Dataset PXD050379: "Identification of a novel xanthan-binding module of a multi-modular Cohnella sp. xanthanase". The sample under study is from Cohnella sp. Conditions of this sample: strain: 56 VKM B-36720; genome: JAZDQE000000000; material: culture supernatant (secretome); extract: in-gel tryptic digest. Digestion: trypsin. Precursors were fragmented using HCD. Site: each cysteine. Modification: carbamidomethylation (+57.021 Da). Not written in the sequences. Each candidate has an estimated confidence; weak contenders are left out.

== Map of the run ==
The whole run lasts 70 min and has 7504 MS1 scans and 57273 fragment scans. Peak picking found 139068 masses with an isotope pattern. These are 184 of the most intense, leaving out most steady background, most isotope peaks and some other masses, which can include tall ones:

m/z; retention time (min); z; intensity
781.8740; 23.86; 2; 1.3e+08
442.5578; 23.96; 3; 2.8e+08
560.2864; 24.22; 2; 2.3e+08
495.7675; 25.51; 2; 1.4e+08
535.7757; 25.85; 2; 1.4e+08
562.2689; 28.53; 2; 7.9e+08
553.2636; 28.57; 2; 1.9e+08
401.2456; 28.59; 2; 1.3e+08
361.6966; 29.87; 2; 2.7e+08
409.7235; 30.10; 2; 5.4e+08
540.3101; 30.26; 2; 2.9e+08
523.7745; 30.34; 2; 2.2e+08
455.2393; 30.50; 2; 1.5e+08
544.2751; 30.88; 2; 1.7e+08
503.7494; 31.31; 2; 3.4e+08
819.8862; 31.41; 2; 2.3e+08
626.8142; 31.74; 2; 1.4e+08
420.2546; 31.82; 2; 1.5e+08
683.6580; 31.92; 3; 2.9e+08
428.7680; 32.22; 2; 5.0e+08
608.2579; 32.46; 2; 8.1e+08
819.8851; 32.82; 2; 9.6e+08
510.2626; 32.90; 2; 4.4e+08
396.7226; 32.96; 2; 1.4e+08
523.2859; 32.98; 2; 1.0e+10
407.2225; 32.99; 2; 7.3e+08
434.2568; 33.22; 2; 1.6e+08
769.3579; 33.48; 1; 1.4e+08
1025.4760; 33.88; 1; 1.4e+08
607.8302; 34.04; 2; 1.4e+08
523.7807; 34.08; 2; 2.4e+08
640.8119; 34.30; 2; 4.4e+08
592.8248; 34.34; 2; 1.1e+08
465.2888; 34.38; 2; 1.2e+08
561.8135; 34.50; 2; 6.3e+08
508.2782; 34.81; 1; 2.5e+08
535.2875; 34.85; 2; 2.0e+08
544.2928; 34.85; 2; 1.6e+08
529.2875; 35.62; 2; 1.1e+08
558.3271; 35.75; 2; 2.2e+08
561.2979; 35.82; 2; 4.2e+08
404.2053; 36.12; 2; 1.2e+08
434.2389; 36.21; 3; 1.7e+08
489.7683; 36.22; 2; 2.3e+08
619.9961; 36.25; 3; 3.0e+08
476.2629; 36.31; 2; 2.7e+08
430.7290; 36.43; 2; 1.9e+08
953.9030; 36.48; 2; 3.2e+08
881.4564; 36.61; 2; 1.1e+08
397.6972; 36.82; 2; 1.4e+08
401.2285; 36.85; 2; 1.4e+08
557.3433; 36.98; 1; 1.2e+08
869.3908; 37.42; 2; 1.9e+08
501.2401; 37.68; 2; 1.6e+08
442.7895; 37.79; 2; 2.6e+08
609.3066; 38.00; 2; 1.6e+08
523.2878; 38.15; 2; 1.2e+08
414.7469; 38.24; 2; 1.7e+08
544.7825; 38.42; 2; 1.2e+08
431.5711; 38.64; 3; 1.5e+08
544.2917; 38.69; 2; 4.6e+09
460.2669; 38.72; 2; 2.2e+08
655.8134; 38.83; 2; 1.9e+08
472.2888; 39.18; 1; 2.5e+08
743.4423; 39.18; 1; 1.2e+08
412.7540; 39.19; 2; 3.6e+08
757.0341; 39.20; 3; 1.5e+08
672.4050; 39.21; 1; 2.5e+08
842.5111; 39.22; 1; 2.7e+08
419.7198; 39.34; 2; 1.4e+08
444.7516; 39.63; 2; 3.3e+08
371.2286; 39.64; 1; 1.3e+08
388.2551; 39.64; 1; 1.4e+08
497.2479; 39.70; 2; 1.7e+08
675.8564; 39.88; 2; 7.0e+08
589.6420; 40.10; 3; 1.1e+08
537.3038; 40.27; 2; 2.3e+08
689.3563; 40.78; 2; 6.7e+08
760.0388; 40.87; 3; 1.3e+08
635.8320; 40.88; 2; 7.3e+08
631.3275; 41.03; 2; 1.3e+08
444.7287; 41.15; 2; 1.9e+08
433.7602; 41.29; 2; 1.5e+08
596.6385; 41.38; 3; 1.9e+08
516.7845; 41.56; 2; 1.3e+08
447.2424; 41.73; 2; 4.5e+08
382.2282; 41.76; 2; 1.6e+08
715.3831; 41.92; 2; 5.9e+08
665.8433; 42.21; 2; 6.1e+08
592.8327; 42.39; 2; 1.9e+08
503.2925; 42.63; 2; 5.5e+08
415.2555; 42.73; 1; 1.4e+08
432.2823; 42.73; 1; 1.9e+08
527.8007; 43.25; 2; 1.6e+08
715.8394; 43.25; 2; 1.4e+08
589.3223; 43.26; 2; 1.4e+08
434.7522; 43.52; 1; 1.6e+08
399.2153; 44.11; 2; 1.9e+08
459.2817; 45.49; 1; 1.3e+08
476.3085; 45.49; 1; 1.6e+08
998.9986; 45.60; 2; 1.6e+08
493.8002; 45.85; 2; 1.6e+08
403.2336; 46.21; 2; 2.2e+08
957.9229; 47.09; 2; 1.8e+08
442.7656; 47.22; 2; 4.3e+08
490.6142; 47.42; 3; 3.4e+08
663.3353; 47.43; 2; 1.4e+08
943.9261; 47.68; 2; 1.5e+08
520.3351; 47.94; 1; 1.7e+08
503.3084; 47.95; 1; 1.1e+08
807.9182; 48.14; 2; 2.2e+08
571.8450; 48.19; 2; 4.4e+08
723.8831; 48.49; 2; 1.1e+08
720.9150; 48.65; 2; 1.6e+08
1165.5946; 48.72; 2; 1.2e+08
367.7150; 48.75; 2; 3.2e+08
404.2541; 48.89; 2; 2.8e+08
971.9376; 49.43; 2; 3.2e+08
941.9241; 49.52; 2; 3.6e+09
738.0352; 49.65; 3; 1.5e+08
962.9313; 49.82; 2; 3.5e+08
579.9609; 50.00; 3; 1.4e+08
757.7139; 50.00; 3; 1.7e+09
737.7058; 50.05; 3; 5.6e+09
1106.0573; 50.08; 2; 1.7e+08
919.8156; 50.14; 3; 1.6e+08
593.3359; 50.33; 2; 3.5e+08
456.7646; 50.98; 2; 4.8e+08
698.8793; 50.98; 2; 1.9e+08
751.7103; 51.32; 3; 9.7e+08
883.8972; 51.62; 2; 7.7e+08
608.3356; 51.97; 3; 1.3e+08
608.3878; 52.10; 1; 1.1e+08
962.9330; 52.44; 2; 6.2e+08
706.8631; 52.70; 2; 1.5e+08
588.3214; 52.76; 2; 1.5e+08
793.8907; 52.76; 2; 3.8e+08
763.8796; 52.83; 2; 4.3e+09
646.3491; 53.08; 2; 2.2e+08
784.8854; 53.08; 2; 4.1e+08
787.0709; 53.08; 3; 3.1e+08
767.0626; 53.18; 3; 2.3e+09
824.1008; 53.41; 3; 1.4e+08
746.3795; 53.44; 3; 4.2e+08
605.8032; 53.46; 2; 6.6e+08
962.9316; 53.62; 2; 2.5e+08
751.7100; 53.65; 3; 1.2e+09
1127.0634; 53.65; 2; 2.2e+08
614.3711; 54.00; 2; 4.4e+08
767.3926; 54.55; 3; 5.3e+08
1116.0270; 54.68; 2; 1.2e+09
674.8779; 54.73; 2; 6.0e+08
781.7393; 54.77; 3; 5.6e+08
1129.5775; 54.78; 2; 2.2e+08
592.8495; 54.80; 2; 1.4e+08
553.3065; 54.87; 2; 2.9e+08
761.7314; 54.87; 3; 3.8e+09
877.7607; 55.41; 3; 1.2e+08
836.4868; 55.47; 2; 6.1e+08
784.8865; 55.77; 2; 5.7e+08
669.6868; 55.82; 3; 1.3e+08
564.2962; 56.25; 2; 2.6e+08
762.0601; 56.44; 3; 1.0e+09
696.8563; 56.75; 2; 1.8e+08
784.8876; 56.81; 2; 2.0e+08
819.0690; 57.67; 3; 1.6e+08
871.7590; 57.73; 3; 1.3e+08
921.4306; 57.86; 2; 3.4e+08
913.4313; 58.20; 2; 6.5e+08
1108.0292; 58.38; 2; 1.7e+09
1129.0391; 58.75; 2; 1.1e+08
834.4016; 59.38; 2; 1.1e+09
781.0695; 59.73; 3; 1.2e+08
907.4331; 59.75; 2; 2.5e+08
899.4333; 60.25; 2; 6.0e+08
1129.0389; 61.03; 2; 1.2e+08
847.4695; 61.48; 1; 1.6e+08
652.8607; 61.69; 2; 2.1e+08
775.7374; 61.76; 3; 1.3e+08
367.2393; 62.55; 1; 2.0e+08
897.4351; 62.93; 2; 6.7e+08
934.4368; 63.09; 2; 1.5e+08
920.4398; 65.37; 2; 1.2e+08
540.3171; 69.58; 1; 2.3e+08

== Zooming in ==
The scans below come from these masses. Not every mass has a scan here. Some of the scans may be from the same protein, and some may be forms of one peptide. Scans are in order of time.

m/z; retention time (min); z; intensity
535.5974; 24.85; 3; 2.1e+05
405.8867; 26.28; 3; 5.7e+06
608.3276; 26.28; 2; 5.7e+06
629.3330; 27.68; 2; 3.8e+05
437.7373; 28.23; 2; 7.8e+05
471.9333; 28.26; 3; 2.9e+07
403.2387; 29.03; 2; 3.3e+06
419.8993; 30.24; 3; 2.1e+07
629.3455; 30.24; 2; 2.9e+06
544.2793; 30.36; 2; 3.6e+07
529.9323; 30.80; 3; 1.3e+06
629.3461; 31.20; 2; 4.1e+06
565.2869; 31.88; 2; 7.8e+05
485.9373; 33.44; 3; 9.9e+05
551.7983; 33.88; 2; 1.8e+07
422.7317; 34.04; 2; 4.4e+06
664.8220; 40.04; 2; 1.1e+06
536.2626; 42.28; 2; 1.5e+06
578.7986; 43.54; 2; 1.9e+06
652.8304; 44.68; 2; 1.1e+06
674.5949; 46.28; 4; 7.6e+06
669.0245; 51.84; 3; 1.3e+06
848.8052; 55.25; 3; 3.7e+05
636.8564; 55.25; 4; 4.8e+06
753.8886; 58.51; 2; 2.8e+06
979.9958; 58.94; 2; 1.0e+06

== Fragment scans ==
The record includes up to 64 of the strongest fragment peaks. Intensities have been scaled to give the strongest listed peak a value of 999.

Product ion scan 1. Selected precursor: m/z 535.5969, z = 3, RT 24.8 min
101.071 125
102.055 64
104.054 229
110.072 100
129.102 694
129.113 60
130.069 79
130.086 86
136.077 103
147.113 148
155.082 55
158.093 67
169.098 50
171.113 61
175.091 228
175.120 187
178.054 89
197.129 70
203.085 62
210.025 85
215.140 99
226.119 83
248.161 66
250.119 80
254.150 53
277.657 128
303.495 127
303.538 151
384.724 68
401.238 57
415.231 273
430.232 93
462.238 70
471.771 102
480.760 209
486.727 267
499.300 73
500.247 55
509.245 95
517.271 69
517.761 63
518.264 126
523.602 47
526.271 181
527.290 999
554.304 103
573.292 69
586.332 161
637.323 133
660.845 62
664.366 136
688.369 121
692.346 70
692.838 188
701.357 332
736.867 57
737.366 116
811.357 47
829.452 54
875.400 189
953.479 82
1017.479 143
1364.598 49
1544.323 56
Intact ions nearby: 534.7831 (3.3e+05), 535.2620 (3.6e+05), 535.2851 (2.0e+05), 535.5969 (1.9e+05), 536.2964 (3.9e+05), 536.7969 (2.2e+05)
Likeliest peptide: MAQGAKPGEGGQLM[Oxidation]GR via the M+1 peak
Conf.: low, 55%
Competing matches: MAQGAKP[Oxidation]GEGGQLMGR via the M+1 peak, very low, 30%
Localization is not certain.
Marked peaks for the leading candidate:
101.071 Imm-Q
102.055 Imm-E
104.054 Imm-M
129.113 Imm-R
158.093 y1-NH3
175.091 a2
175.120 y1
203.085 b2
509.245 y10^2+
573.292 y11^2+
637.323 y13^2+
692.346 y14-H2O^2+
692.838 y14-NH3^2+
701.357 y14^2+
736.867 y15^2+
737.366 y15^2+ M+1
953.479 y10-CH4SO
1017.479 y10

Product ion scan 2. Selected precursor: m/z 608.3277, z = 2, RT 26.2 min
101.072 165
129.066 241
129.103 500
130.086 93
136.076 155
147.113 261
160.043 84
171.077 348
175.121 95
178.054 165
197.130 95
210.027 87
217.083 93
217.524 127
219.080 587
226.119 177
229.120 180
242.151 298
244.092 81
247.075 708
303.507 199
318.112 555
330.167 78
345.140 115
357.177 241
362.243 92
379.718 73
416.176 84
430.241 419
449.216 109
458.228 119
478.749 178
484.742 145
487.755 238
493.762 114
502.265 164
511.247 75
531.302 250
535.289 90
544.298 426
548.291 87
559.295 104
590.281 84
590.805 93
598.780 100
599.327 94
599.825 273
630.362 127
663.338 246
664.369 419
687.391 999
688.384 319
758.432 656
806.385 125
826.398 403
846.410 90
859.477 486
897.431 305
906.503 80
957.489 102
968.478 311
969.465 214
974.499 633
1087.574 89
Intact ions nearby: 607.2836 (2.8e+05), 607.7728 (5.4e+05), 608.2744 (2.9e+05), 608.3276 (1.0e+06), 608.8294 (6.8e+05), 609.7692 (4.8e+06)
Likeliest peptide: GALDTAGVNNRK
Conf.: high, 99%
Competing matches: nothing close
Marked peaks:
101.072 a2
129.066 b2
129.103 y1-H2O
130.086 y1-NH3
147.113 y1
217.083 int. DT
229.120 int. LD
242.151 b3
330.167 int. LDT
345.140 int. DTAG
357.177 b4
379.718 y7^2+
430.241 y8^2+
458.228 b5
478.749 y9-H2O^2+
487.755 y9^2+
511.247 b6-H2O
531.302 y4
535.289 y10-H2O^2+
544.298 y10^2+
599.327 parent-H2O^2+
687.391 y6
758.432 y7
859.477 y8
974.499 y9

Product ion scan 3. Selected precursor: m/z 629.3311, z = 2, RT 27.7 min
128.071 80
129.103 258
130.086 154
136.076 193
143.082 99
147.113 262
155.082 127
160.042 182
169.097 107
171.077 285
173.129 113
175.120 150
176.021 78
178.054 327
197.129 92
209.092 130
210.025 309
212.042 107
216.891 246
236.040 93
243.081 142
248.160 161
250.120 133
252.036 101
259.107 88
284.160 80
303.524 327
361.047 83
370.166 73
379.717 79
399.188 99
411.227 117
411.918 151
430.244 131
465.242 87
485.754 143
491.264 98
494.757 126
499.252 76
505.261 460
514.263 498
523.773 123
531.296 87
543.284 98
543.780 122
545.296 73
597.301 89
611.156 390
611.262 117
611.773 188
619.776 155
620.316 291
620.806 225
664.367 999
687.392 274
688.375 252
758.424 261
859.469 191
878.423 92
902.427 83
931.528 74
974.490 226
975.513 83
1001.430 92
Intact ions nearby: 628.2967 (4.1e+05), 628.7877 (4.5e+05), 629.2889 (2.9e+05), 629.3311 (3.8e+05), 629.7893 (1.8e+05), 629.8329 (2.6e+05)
Relative to scan 2, this peptide measures about 42.01 Da heavier. Shared peaks include scan 2's y1, y4, y6, y7, y7^2+, y8, y8^2+ and y9. Moved by the same mass: that scan's b2 to 171.077, b3 to 284.160, b4 to 399.188.
Likeliest peptide: [Acetyl]-GALDTAGVNNRK
Conf.: medium, 80%
Competing matches: nothing close
Marked peaks:
129.103 y1-H2O
130.086 y1-NH3
143.082 a2
147.113 y1
171.077 b2
284.160 b3
379.717 y7^2+
399.188 b4
430.244 y8^2+
514.263 y4-NH3
531.296 y4
620.316 parent-H2O^2+
620.806 parent-NH3^2+
687.392 y6
758.424 y7
859.469 y8
974.490 y9

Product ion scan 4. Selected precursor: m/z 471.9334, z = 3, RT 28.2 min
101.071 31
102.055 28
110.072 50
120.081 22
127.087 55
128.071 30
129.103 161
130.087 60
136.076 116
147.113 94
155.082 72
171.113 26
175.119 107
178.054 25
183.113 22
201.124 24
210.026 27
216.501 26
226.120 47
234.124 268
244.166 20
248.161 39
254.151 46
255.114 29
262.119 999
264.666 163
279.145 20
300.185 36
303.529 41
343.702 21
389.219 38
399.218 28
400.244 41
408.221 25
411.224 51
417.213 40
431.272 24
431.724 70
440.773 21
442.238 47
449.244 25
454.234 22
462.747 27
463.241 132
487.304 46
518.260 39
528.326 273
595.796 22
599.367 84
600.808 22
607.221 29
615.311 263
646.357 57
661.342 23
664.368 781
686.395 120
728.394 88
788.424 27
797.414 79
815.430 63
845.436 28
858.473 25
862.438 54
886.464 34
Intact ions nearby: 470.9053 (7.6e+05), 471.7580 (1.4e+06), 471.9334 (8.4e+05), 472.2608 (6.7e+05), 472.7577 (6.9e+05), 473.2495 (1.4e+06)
Likeliest peptide: RIETDLSAPQKR
Conf.: high, 99%
Competing matches: nothing close
Marked peaks:
101.071 Imm-Q
102.055 Imm-E
127.087 b2-NH3^2+
175.119 y1
264.666 y4^2+
300.185 y5^2+
343.702 y6^2+
400.244 y7^2+
408.221 b7^2+
431.272 y3
449.244 y8-NH3^2+
528.326 y4
599.367 y5
615.311 b5
686.395 y6
728.394 b6
797.414 b7-H2O
815.430 b7
858.473 a8
886.464 b8

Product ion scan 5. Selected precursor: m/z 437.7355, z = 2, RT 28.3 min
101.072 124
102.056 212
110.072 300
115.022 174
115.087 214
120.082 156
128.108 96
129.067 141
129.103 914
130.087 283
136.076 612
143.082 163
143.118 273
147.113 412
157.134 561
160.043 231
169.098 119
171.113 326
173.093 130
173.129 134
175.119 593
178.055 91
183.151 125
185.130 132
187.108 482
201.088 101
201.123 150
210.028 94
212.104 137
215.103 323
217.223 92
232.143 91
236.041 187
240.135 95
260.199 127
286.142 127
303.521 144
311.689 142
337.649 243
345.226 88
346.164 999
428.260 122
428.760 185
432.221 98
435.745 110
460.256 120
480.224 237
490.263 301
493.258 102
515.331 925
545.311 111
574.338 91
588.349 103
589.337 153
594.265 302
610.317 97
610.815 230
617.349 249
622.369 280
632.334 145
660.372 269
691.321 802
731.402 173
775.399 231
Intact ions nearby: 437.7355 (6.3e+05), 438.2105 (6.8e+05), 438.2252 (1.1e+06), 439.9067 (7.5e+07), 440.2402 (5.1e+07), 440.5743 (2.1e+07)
Likeliest peptide: VDAVVSER
Conf.: high, 99%
Competing matches: nothing close
Marked peaks:
102.056 Imm-E
175.119 y1
187.108 a2
215.103 b2
286.142 b3
490.263 y4
589.337 y5
660.372 y6
775.399 y7

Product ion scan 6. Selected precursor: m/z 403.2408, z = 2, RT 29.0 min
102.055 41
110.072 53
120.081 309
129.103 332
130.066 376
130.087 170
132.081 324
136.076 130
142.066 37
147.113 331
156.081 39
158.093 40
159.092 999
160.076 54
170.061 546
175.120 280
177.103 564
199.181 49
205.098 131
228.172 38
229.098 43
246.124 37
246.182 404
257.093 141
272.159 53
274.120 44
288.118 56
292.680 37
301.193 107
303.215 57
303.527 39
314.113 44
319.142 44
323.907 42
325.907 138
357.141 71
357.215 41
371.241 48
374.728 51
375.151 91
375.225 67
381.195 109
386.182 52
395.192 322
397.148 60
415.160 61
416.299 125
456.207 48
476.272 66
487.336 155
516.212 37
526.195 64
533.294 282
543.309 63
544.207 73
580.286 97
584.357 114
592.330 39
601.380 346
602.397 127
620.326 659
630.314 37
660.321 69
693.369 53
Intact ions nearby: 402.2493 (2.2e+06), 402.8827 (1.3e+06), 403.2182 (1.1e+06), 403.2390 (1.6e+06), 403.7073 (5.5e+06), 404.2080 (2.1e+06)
Likeliest peptide: GFNALKR
Conf.: fairly high, 95%
Competing matches: nothing close
Marked peaks:
120.081 Imm-F
158.093 y1-NH3
175.120 y1
177.103 a2
205.098 b2
292.680 y5-NH3^2+
301.193 y5^2+
303.215 y2
319.142 b3
374.728 y6^2+
416.299 y3
487.336 y4
584.357 y5-NH3
601.380 y5

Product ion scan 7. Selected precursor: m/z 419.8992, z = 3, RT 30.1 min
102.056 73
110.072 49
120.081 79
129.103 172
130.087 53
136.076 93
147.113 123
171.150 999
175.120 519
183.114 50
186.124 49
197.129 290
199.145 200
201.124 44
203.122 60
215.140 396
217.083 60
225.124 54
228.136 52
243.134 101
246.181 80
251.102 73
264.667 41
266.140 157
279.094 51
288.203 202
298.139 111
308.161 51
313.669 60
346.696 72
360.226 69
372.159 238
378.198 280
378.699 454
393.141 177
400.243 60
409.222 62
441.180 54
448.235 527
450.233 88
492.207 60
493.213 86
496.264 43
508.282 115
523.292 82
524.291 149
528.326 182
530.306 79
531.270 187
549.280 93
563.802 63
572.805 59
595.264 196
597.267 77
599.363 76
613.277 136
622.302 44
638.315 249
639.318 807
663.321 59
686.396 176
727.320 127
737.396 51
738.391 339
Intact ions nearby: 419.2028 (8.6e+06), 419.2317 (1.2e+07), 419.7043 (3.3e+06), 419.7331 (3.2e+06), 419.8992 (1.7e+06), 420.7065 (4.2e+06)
Relative to scan 4, the neutral mass is about 156.10 Da lighter. The peaks in common include scan 4's y1, y4, y4^2+, y5, y6 and y7^2+.
Likeliest peptide: IETDLSAPQKR
Conf.: high, 99%
Competing matches: nothing close
Marked peaks:
102.056 Imm-E
175.120 y1
215.140 a2
225.124 b2-H2O
243.134 b2
264.667 y4^2+
400.243 y7^2+
508.282 y9^2+
528.326 y4
563.802 y10-H2O^2+
572.805 y10^2+
599.363 y5
686.396 y6

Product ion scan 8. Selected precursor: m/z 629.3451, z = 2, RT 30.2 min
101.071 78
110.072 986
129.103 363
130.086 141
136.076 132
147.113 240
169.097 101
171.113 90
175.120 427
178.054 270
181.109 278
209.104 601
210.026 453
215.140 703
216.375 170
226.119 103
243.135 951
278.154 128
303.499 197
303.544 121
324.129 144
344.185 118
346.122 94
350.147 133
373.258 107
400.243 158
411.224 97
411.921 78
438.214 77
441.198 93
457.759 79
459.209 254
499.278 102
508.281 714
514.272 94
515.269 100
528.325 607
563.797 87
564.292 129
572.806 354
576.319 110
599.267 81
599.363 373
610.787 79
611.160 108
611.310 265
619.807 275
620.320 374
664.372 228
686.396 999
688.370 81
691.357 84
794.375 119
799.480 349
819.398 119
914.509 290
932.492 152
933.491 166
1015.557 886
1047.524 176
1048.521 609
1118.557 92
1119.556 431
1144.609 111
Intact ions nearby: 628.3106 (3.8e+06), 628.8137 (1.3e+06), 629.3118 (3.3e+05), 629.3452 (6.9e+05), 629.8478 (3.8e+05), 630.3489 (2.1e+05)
Same neutral mass as scan 7, at another charge and at about the same time. Recurring here: that scan's b2, y1, y4, y5, y6, y7^2+, y9^2+ and y10^2+.
Likeliest peptide: IETDLSAPQKR
Conf.: high, 99%
Competing matches: nothing close
Marked peaks:
101.071 Imm-Q
169.097 int. AP
175.120 y1
215.140 a2
226.119 int. PQ
243.135 b2
344.185 b3
400.243 y7^2+
441.198 b4-H2O
457.759 y8^2+
459.209 b4
499.278 y9-H2O^2+
508.281 y9^2+
528.325 y4
563.797 y10-H2O^2+
564.292 y10-NH3^2+
572.806 y10^2+
599.363 y5
686.396 y6
799.480 y7
914.509 y8
1015.557 y9
1144.609 y10

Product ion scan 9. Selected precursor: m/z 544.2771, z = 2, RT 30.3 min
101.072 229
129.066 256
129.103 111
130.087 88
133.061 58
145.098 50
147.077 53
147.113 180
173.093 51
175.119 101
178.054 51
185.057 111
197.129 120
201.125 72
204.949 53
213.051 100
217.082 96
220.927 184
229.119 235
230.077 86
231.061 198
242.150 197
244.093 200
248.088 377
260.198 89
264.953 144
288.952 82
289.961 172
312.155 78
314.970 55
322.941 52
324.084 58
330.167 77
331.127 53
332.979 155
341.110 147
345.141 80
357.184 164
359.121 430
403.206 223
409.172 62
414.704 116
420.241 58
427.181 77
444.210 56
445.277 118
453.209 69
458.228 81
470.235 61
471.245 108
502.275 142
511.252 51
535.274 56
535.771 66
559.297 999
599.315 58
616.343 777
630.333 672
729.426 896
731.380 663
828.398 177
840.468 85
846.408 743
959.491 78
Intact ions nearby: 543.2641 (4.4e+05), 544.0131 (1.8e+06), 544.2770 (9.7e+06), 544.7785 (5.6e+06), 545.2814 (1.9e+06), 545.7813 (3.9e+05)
Against scan 2, the neutral mass is about 128.10 Da lighter. The peaks in common include scan 2's b2, b3 and b5. Moved by the same mass: scan 2's y4 to 403.206 (y3 here), y6 to 559.297 (y5 here), y7 to 630.333 (y6 here), y8 to 731.380 (y7 here), y9 to 846.408 (y8 here).
Likeliest peptide: GALDTAGVNNR
Conf.: fairly high, 90%
Competing matches: nothing close
Marked peaks:
101.072 a2
129.066 b2
145.098 int. TA-CO
173.093 int. TA
175.119 y1
201.125 int. LD-CO
217.082 int. DT
229.119 int. LD
242.150 b3
312.155 int. LDT-H2O
330.167 int. LDT
345.141 int. DTAG
403.206 y3
414.704 y8-H2O^2+
458.228 b5
471.245 y9-H2O^2+
502.275 y4
511.252 b6-H2O
535.274 parent-H2O^2+
535.771 parent-NH3^2+
559.297 y5
630.333 y6
731.380 y7
828.398 y8-H2O
846.408 y8
959.491 y9

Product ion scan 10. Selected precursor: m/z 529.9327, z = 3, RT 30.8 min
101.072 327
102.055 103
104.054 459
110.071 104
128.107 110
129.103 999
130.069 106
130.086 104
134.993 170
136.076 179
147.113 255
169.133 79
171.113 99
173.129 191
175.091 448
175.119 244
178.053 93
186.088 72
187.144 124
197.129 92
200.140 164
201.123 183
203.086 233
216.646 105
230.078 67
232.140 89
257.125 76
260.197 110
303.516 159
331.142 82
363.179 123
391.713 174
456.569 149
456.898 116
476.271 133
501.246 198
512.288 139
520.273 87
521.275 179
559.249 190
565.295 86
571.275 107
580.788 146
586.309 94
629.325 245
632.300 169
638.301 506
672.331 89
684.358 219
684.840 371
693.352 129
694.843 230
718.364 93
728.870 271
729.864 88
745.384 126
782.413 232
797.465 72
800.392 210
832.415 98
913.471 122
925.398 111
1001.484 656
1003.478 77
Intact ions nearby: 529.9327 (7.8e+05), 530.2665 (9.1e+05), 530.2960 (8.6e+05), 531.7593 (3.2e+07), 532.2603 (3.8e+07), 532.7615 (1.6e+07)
Likeliest peptide: MAQGAKPGEGGQLMGR
Conf.: high, 99%
Competing matches: nothing close
Marked peaks:
101.072 Imm-Q
102.055 Imm-E
104.054 Imm-M
175.091 a2
175.119 y1
203.086 b2
232.140 y2
257.125 int. AQG
331.142 b3
363.179 y3
476.271 y4
501.246 y10^2+
565.295 y11^2+
629.325 y13^2+
684.358 b7
684.840 y14-NH3^2+
693.352 y14^2+
718.364 y7
728.870 y15^2+
1001.484 y10

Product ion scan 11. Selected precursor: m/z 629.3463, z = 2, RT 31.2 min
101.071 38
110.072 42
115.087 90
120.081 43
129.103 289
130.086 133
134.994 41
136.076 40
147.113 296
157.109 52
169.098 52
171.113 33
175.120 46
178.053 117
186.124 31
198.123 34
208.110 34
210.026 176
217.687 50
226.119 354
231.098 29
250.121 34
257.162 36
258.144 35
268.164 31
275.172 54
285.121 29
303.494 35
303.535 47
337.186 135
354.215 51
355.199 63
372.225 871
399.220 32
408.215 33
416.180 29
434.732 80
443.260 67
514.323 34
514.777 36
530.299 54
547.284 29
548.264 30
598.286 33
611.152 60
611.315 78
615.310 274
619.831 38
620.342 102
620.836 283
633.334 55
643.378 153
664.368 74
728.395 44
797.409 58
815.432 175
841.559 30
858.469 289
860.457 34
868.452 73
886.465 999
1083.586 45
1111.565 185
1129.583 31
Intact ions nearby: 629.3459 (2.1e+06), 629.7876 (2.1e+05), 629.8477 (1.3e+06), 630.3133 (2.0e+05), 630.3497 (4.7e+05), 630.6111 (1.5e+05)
Against scan 4, this peptide measures about 156.10 Da lighter. The peaks in common include scan 4's b5, b6, b7, b7^2+ and b8. Shifted by that mass: scan 4's y3 to 275.172 (y2 here), y4 to 372.225 (y3 here), y5 to 443.260 (y4 here), y6 to 530.299 (y5 here).
Likeliest peptide: RIETDLSAPQK
Conf.: high, 99%
Competing matches: nothing close
Marked peaks:
101.071 Imm-Q
129.103 y1-H2O
130.086 y1-NH3
147.113 y1
169.098 int. AP
198.123 int. PQ-CO
226.119 int. PQ
231.098 int. ET
257.162 y2-H2O
258.144 y2-NH3
275.172 y2
354.215 y3-H2O
355.199 y3-NH3
372.225 y3
408.215 b7^2+
434.732 b8-H2O^2+
443.260 y4
530.299 y5
547.284 b10-H2O^2+
598.286 b5-NH3
615.310 b5
620.342 parent-H2O^2+
620.836 parent-NH3^2+
643.378 y6
728.395 b6
797.409 b7-H2O
815.432 b7
858.469 a8
868.452 b8-H2O
886.465 b8

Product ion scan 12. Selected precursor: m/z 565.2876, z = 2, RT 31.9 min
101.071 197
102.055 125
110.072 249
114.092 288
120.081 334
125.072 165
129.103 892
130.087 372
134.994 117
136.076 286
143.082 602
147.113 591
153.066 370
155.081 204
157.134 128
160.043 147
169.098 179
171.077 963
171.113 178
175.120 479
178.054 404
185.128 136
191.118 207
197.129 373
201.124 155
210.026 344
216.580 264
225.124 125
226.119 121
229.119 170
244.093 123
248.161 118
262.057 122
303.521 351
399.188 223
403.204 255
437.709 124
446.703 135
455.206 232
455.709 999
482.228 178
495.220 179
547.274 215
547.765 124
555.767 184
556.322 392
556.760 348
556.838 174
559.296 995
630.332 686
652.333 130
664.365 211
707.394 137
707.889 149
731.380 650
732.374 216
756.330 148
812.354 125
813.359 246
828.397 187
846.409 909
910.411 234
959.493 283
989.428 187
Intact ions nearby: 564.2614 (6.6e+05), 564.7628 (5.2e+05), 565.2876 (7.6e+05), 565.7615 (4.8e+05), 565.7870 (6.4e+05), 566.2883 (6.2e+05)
Relative to scan 9, this peptide measures about 42.02 Da heavier. Recurring here: scan 9's y1, y3, y5, y6, y7, y8 and y9.
Likeliest peptide: [Acetyl]-GALDTAGVNNR
Conf.: fairly high, 90%
Competing matches: nothing close
Marked peaks:
143.082 a2
153.066 b2-H2O
171.077 b2
175.120 y1
399.188 b4
403.204 y3
482.228 b5-H2O
559.296 y5
630.332 y6
731.380 y7
828.397 y8-H2O
846.409 y8
959.493 y9

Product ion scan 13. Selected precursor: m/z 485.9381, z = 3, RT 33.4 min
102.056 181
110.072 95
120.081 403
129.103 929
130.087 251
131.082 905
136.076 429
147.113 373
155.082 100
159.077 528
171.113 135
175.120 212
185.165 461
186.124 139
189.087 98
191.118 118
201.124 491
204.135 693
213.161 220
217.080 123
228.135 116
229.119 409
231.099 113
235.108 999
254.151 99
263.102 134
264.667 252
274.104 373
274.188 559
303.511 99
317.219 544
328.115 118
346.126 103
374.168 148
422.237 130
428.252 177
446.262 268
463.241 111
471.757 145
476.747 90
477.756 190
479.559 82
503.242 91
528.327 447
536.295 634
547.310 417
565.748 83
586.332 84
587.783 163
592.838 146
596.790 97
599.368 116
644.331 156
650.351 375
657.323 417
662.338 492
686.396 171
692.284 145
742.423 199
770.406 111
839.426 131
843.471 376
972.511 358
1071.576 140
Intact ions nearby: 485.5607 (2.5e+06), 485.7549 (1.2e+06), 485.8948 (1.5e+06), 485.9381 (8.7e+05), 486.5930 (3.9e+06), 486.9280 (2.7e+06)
Likeliest peptide: none found

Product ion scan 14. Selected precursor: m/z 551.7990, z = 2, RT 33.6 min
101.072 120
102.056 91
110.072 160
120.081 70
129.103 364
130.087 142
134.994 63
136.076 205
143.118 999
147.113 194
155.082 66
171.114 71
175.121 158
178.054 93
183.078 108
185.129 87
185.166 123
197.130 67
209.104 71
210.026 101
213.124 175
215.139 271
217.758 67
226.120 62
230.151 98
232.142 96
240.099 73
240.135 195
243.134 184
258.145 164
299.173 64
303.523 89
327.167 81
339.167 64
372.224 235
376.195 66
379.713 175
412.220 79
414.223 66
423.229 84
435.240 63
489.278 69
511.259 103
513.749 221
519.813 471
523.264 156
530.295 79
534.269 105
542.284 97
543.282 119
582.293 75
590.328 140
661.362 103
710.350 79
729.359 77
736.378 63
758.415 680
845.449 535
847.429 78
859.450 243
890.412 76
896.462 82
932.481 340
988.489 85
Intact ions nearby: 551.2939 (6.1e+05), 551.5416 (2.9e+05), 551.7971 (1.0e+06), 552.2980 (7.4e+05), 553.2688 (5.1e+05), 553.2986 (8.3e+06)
Likeliest peptide: IETDLSAPQK via the M+1 peak
Conf.: high, 99%
Competing matches: nothing close
Marked peaks:
101.072 Imm-Q
102.056 Imm-E
129.103 y1-H2O
130.087 y1-NH3
147.113 y1
215.139 a2
243.134 b2
258.145 y2-NH3
372.224 y3
379.713 y7^2+
530.295 y5
542.284 parent-H2O^2+
758.415 y7
859.450 y8
988.489 y9

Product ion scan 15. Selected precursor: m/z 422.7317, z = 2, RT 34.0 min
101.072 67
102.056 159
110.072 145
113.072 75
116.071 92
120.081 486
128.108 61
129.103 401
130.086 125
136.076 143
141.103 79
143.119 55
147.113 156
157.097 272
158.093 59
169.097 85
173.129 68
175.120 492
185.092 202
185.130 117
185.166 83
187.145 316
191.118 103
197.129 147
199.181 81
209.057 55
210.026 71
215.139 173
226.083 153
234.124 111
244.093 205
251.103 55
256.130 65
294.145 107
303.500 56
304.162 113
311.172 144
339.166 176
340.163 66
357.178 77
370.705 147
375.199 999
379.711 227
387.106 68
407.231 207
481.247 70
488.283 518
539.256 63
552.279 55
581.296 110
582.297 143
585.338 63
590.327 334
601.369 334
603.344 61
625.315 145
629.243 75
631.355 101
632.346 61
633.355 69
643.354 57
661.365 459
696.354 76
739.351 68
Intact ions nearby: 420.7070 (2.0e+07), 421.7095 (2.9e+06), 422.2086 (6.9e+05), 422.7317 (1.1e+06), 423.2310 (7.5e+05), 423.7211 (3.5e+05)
Likeliest peptide: no reliable match

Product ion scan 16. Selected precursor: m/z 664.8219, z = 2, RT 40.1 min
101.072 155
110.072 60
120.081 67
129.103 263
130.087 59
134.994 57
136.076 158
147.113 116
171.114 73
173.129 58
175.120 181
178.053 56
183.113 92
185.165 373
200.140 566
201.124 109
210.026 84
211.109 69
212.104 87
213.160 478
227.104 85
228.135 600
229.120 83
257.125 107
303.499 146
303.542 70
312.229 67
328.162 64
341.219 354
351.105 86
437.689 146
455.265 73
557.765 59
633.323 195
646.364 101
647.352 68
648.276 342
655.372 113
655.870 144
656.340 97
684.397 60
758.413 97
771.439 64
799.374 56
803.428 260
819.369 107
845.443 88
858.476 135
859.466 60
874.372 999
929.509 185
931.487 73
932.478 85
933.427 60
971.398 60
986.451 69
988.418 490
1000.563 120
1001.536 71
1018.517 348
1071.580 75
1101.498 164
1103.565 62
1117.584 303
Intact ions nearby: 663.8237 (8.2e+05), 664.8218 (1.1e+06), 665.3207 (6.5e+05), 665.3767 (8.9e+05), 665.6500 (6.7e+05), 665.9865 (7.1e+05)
Likeliest peptide: NLLNPEPESCR
Conf.: high, 99%
Competing matches: nothing close
Marked peaks:
175.120 y1
200.140 a2
211.109 b2-NH3
228.135 b2
341.219 b3
437.689 y7^2+
455.265 b4
648.276 y5
874.372 y7
971.398 y8-NH3
988.418 y8
1101.498 y9

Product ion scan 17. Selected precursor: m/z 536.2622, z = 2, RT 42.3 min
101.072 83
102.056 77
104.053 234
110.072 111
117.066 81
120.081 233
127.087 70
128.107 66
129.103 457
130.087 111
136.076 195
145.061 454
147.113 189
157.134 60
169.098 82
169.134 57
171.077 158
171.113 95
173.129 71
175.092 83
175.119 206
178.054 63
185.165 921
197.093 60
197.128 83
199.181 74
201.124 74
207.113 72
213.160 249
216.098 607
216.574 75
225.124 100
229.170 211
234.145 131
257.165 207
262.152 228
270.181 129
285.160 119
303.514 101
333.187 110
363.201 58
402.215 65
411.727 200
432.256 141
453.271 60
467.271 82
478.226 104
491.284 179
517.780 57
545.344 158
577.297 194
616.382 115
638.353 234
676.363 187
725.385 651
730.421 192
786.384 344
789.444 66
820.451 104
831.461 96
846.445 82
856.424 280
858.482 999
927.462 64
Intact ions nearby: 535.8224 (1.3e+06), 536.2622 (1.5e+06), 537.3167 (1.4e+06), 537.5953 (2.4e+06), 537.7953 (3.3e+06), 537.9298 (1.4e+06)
Likeliest peptide: SGAMSFGSISK
Conf.: high, 99%
Competing matches: nothing close
Marked peaks:
104.053 Imm-M
117.066 a2
120.081 Imm-F
129.103 y1-H2O
130.087 y1-NH3
145.061 b2
147.113 y1
216.098 b3
234.145 y2
491.284 y5
638.353 y6
725.385 y7
856.424 y8
927.462 y9

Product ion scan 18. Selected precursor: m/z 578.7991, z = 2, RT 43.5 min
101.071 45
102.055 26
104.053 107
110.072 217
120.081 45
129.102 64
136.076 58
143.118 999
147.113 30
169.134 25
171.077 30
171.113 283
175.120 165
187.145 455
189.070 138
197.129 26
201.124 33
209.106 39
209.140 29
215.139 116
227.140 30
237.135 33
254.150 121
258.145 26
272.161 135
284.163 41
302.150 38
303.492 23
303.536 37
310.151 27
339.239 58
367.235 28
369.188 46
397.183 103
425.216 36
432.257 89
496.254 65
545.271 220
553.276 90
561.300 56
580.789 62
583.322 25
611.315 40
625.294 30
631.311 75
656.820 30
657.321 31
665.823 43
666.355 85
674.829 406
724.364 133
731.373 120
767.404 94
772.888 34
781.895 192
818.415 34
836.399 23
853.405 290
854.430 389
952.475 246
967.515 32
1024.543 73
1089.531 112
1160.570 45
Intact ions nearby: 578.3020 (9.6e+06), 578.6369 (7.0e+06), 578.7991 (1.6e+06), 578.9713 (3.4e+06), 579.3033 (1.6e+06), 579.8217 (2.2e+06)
Likeliest peptide: MGISTIQSYR via the M+1 peak
Conf.: high, 99%
Competing matches: nothing close
Marked peaks:
101.071 Imm-Q
104.053 Imm-M
136.076 Imm-Y
175.120 y1
189.070 b2
258.145 int. GIS
302.150 b3
425.216 y3
553.276 y4
666.355 y5
731.373 b7
767.404 y6
818.415 b8
854.430 y7
967.515 y8
1024.543 y9

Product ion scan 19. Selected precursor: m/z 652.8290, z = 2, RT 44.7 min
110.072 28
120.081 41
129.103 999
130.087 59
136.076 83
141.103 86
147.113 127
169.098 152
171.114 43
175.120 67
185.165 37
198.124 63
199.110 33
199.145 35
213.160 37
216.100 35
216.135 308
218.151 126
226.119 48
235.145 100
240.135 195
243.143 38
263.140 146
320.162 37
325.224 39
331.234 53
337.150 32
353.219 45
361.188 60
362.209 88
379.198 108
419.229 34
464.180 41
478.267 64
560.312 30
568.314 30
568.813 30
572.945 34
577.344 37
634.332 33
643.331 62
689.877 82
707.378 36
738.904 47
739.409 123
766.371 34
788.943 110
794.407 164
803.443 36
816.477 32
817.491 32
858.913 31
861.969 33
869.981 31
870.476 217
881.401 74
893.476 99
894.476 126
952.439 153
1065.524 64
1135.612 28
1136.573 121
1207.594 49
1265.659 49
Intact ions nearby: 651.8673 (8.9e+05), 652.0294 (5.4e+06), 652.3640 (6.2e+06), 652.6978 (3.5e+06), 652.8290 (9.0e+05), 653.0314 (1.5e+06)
Likeliest peptide: PAALADDLAYER
Conf.: high, 99%
Competing matches: nothing close
Marked peaks:
136.076 Imm-Y
141.103 a2
169.098 b2
175.120 y1
240.135 b3
325.224 a4
353.219 b4
766.371 y6
881.401 y7
952.439 y8
1065.524 y9
1207.594 y11

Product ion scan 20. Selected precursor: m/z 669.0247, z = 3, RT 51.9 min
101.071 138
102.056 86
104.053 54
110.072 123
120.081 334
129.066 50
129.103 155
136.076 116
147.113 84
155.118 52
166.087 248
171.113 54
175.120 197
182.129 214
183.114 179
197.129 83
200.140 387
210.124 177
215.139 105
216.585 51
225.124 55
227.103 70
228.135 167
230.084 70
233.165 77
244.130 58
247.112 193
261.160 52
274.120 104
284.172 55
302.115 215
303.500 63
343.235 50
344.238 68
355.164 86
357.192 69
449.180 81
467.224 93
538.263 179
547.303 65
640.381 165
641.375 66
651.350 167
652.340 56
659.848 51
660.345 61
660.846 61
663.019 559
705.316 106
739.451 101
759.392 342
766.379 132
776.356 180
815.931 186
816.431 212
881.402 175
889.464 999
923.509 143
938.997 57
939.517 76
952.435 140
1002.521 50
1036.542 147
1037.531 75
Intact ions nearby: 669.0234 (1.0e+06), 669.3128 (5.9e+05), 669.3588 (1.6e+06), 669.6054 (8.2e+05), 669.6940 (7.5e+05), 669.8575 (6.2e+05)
Relative to scan 19, this peptide measures about 700.41 Da heavier. Shared peaks include scan 19's y1, y6, y7 and y8.
Likeliest peptide: QVFIGRPAALADDLAYER
Conf.: high, 99%
Competing matches: nothing close
Marked peaks:
101.071 a1
102.056 Imm-E
120.081 Imm-F
136.076 Imm-Y
171.113 int. IG
175.120 y1
200.140 a2
210.124 b2-H2O
228.135 b2
233.165 int. FI-CO
261.160 int. FI
357.192 b3-H2O
467.224 y3
538.263 y4
651.350 y5
663.019 parent-H2O^3+
759.392 y14^2+
766.379 y6
815.931 y15^2+
816.431 y15^2+ M+1
881.402 y7
889.464 y16^2+
923.509 b9-NH3
938.997 y17^2+
952.435 y8

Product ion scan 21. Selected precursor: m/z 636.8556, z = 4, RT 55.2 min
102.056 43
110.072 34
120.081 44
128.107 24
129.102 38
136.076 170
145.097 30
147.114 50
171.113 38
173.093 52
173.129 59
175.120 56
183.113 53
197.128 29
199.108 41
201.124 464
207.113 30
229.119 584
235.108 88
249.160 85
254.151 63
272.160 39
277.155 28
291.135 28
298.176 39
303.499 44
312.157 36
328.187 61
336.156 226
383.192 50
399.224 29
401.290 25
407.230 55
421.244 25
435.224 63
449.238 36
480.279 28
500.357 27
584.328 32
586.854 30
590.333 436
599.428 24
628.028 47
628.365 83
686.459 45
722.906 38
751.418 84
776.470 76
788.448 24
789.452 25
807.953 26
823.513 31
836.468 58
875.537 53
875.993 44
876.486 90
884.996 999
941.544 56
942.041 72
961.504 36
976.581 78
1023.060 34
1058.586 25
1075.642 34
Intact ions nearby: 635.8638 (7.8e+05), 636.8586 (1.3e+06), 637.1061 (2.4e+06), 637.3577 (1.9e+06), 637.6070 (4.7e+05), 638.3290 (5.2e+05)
Likeliest peptide: VEVTAYIPGIGHNLQEHSVVLIR
Conf.: high, 99%
Competing matches: nothing close
Marked peaks:
102.056 Imm-E
110.072 Imm-H
136.076 Imm-Y
145.097 int. TA-CO
171.113 int. GI
173.093 int. TA
175.120 y1
201.124 a2
207.113 int. AY-CO
229.119 b2
235.108 int. AY
249.160 int. YI-CO
254.151 int. VTA-H2O
272.160 int. VTA
277.155 int. YI
328.187 b3
336.156 int. TAY
401.290 y3
435.224 int. VTAY
449.238 int. TAYI
500.357 y4
590.333 y16^3+
599.428 y5
628.028 y17^3+
628.365 y17^3+ M+1
686.459 y6
722.906 y12^2+
751.418 y13^2+
807.953 y14^2+
823.513 y7
836.468 y15^2+
875.993 y16-H2O^2+
876.486 y16-NH3^2+
884.996 y16^2+
941.544 y17^2+
942.041 y17^2+ M+1
1023.060 y18^2+
1058.586 y19^2+

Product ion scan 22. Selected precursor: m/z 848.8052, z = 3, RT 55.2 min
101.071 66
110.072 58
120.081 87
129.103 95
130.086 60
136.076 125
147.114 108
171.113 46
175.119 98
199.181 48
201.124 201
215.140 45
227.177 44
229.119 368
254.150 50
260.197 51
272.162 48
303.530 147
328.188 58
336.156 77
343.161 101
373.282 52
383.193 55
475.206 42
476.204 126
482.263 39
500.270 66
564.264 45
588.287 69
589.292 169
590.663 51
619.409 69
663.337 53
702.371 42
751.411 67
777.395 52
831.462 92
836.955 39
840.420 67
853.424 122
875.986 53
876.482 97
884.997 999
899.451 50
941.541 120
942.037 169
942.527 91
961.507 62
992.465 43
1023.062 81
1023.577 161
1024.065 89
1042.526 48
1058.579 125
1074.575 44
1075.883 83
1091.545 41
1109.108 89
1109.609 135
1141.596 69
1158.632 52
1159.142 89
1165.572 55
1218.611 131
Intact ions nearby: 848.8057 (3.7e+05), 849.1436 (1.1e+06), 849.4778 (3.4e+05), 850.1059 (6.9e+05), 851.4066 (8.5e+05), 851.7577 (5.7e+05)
The same neutral mass as scan 21, in a different charge state and at about the same time. Recurring here: that scan's b2, b3, y1, y13^2+, y16^2+, y17^2+, y18^2+ and y19^2+.
Likeliest peptide: VEVTAYIPGIGHNLQEHSVVLIR
Conf.: fairly high, 90%
Competing matches: nothing close
Marked peaks:
101.071 Imm-Q
110.072 Imm-H
136.076 Imm-Y
171.113 int. GI
175.119 y1
199.181 int. LI-CO
201.124 a2
227.177 int. LI
229.119 b2
254.150 int. VTA-H2O
272.162 int. VTA
328.188 b3
336.156 int. TAY
482.263 b5-H2O
500.270 b5
663.337 b6
751.411 y13^2+
875.986 y16-H2O^2+
876.482 y16-NH3^2+
884.997 y16^2+
941.541 y17^2+
942.037 y17^2+ M+1
1023.062 y18^2+
1058.579 y19^2+
1109.108 y20^2+
1109.609 y20^2+ M+1
1158.632 y21^2+
1159.142 y21^2+ M+1

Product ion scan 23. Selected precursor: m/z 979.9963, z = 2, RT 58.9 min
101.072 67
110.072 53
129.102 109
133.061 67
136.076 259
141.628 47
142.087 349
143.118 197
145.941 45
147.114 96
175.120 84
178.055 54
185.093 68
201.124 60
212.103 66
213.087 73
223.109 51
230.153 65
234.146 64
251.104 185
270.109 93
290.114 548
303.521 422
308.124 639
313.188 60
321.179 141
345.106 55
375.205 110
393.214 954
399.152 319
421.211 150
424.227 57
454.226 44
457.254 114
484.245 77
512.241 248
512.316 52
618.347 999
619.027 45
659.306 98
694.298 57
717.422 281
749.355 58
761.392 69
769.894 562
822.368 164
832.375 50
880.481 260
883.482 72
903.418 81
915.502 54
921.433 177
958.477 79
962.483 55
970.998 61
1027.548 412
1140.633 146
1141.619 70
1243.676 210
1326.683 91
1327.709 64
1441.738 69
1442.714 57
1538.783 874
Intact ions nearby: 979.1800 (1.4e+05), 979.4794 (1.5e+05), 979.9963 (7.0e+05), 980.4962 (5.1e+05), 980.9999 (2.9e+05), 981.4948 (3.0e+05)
Likeliest peptide: YSGIPDGEIFYVPSLSSK
Conf.: high, 99%
Competing matches: nothing close
Marked peaks:
129.102 y1-H2O
136.076 Imm-Y
147.114 y1
185.093 int. PS
201.124 int. SL
213.087 int. PD
223.109 a2
234.146 y2
251.104 b2
270.109 int. PDG
290.114 b3-H2O
308.124 b3
321.179 y3
393.214 a4
399.152 int. PDGE
421.211 b4
424.227 int. IFY
512.241 int. PDGEI
618.347 y6
659.306 int. PDGEIF
717.422 y7
769.894 y14^2+
880.481 y8
970.998 parent-H2O^2+
1027.548 y9
1140.633 y10
1441.738 y13
1538.783 y14

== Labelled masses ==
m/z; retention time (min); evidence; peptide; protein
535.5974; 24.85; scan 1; MAQGAKPGEGGQLM[Oxidation]GR via the M+1 peak (site uncertain); gltB
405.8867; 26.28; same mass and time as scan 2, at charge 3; GALDTAGVNNRK; rpsL
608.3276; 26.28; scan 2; GALDTAGVNNRK; rpsL
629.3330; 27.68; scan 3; [Acetyl]-GALDTAGVNNRK (uncertain); rpsL, if the peptide is right
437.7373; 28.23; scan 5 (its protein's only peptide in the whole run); VDAVVSER; Glycoside hydrolase family 3 C-terminal domain-containing protein (A0ABT6TUG4) (rests on one peptide)
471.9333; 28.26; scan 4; RIETDLSAPQKR; rpsL
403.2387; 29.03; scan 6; GFNALKR; rpsL
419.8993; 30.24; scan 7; IETDLSAPQKR; rpsL
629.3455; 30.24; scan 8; IETDLSAPQKR; rpsL
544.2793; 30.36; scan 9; GALDTAGVNNR; rpsL
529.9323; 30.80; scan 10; MAQGAKPGEGGQLMGR; gltB
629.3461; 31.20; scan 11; RIETDLSAPQK; rpsL
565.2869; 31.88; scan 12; [Acetyl]-GALDTAGVNNR; rpsL
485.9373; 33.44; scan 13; unknown; -
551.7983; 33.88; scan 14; IETDLSAPQK via the M+1 peak; rpsL
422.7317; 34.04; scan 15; unknown; -
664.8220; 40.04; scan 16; NLLNPEPESCR; gltB
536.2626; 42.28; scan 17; SGAMSFGSISK; gltB
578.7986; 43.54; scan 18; MGISTIQSYR via the M+1 peak; gltB
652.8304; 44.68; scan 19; PAALADDLAYER; gltB
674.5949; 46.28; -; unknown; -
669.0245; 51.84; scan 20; QVFIGRPAALADDLAYER; gltB
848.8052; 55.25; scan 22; VEVTAYIPGIGHNLQEHSVVLIR; rpsL
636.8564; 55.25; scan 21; VEVTAYIPGIGHNLQEHSVVLIR; rpsL
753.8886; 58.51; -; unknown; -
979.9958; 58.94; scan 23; YSGIPDGEIFYVPSLSSK; gltB

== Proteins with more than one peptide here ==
- Scans 1, 10, 16, 17, 18, 19, 20 and 23: 7 peptides of Glutamate synthase large subunit (gltB, A0ABT6TBD1, Cohnella hashimotonis). These scans cover residues 150-167, 182-199, 552-562, 734-743, 883-893 and 960-975 of its 1531 residues.
- Scans 2, 4, 6, 7, 8, 9, 11, 12, 14, 21 and 22: 8 peptides of Small ribosomal subunit protein uS12 (rpsL, A0ABT6T978, Cohnella hashimotonis). These scans cover residues 27-44, 74-96 and 113-124 of its 139 residues. Scan 3 may belong here too.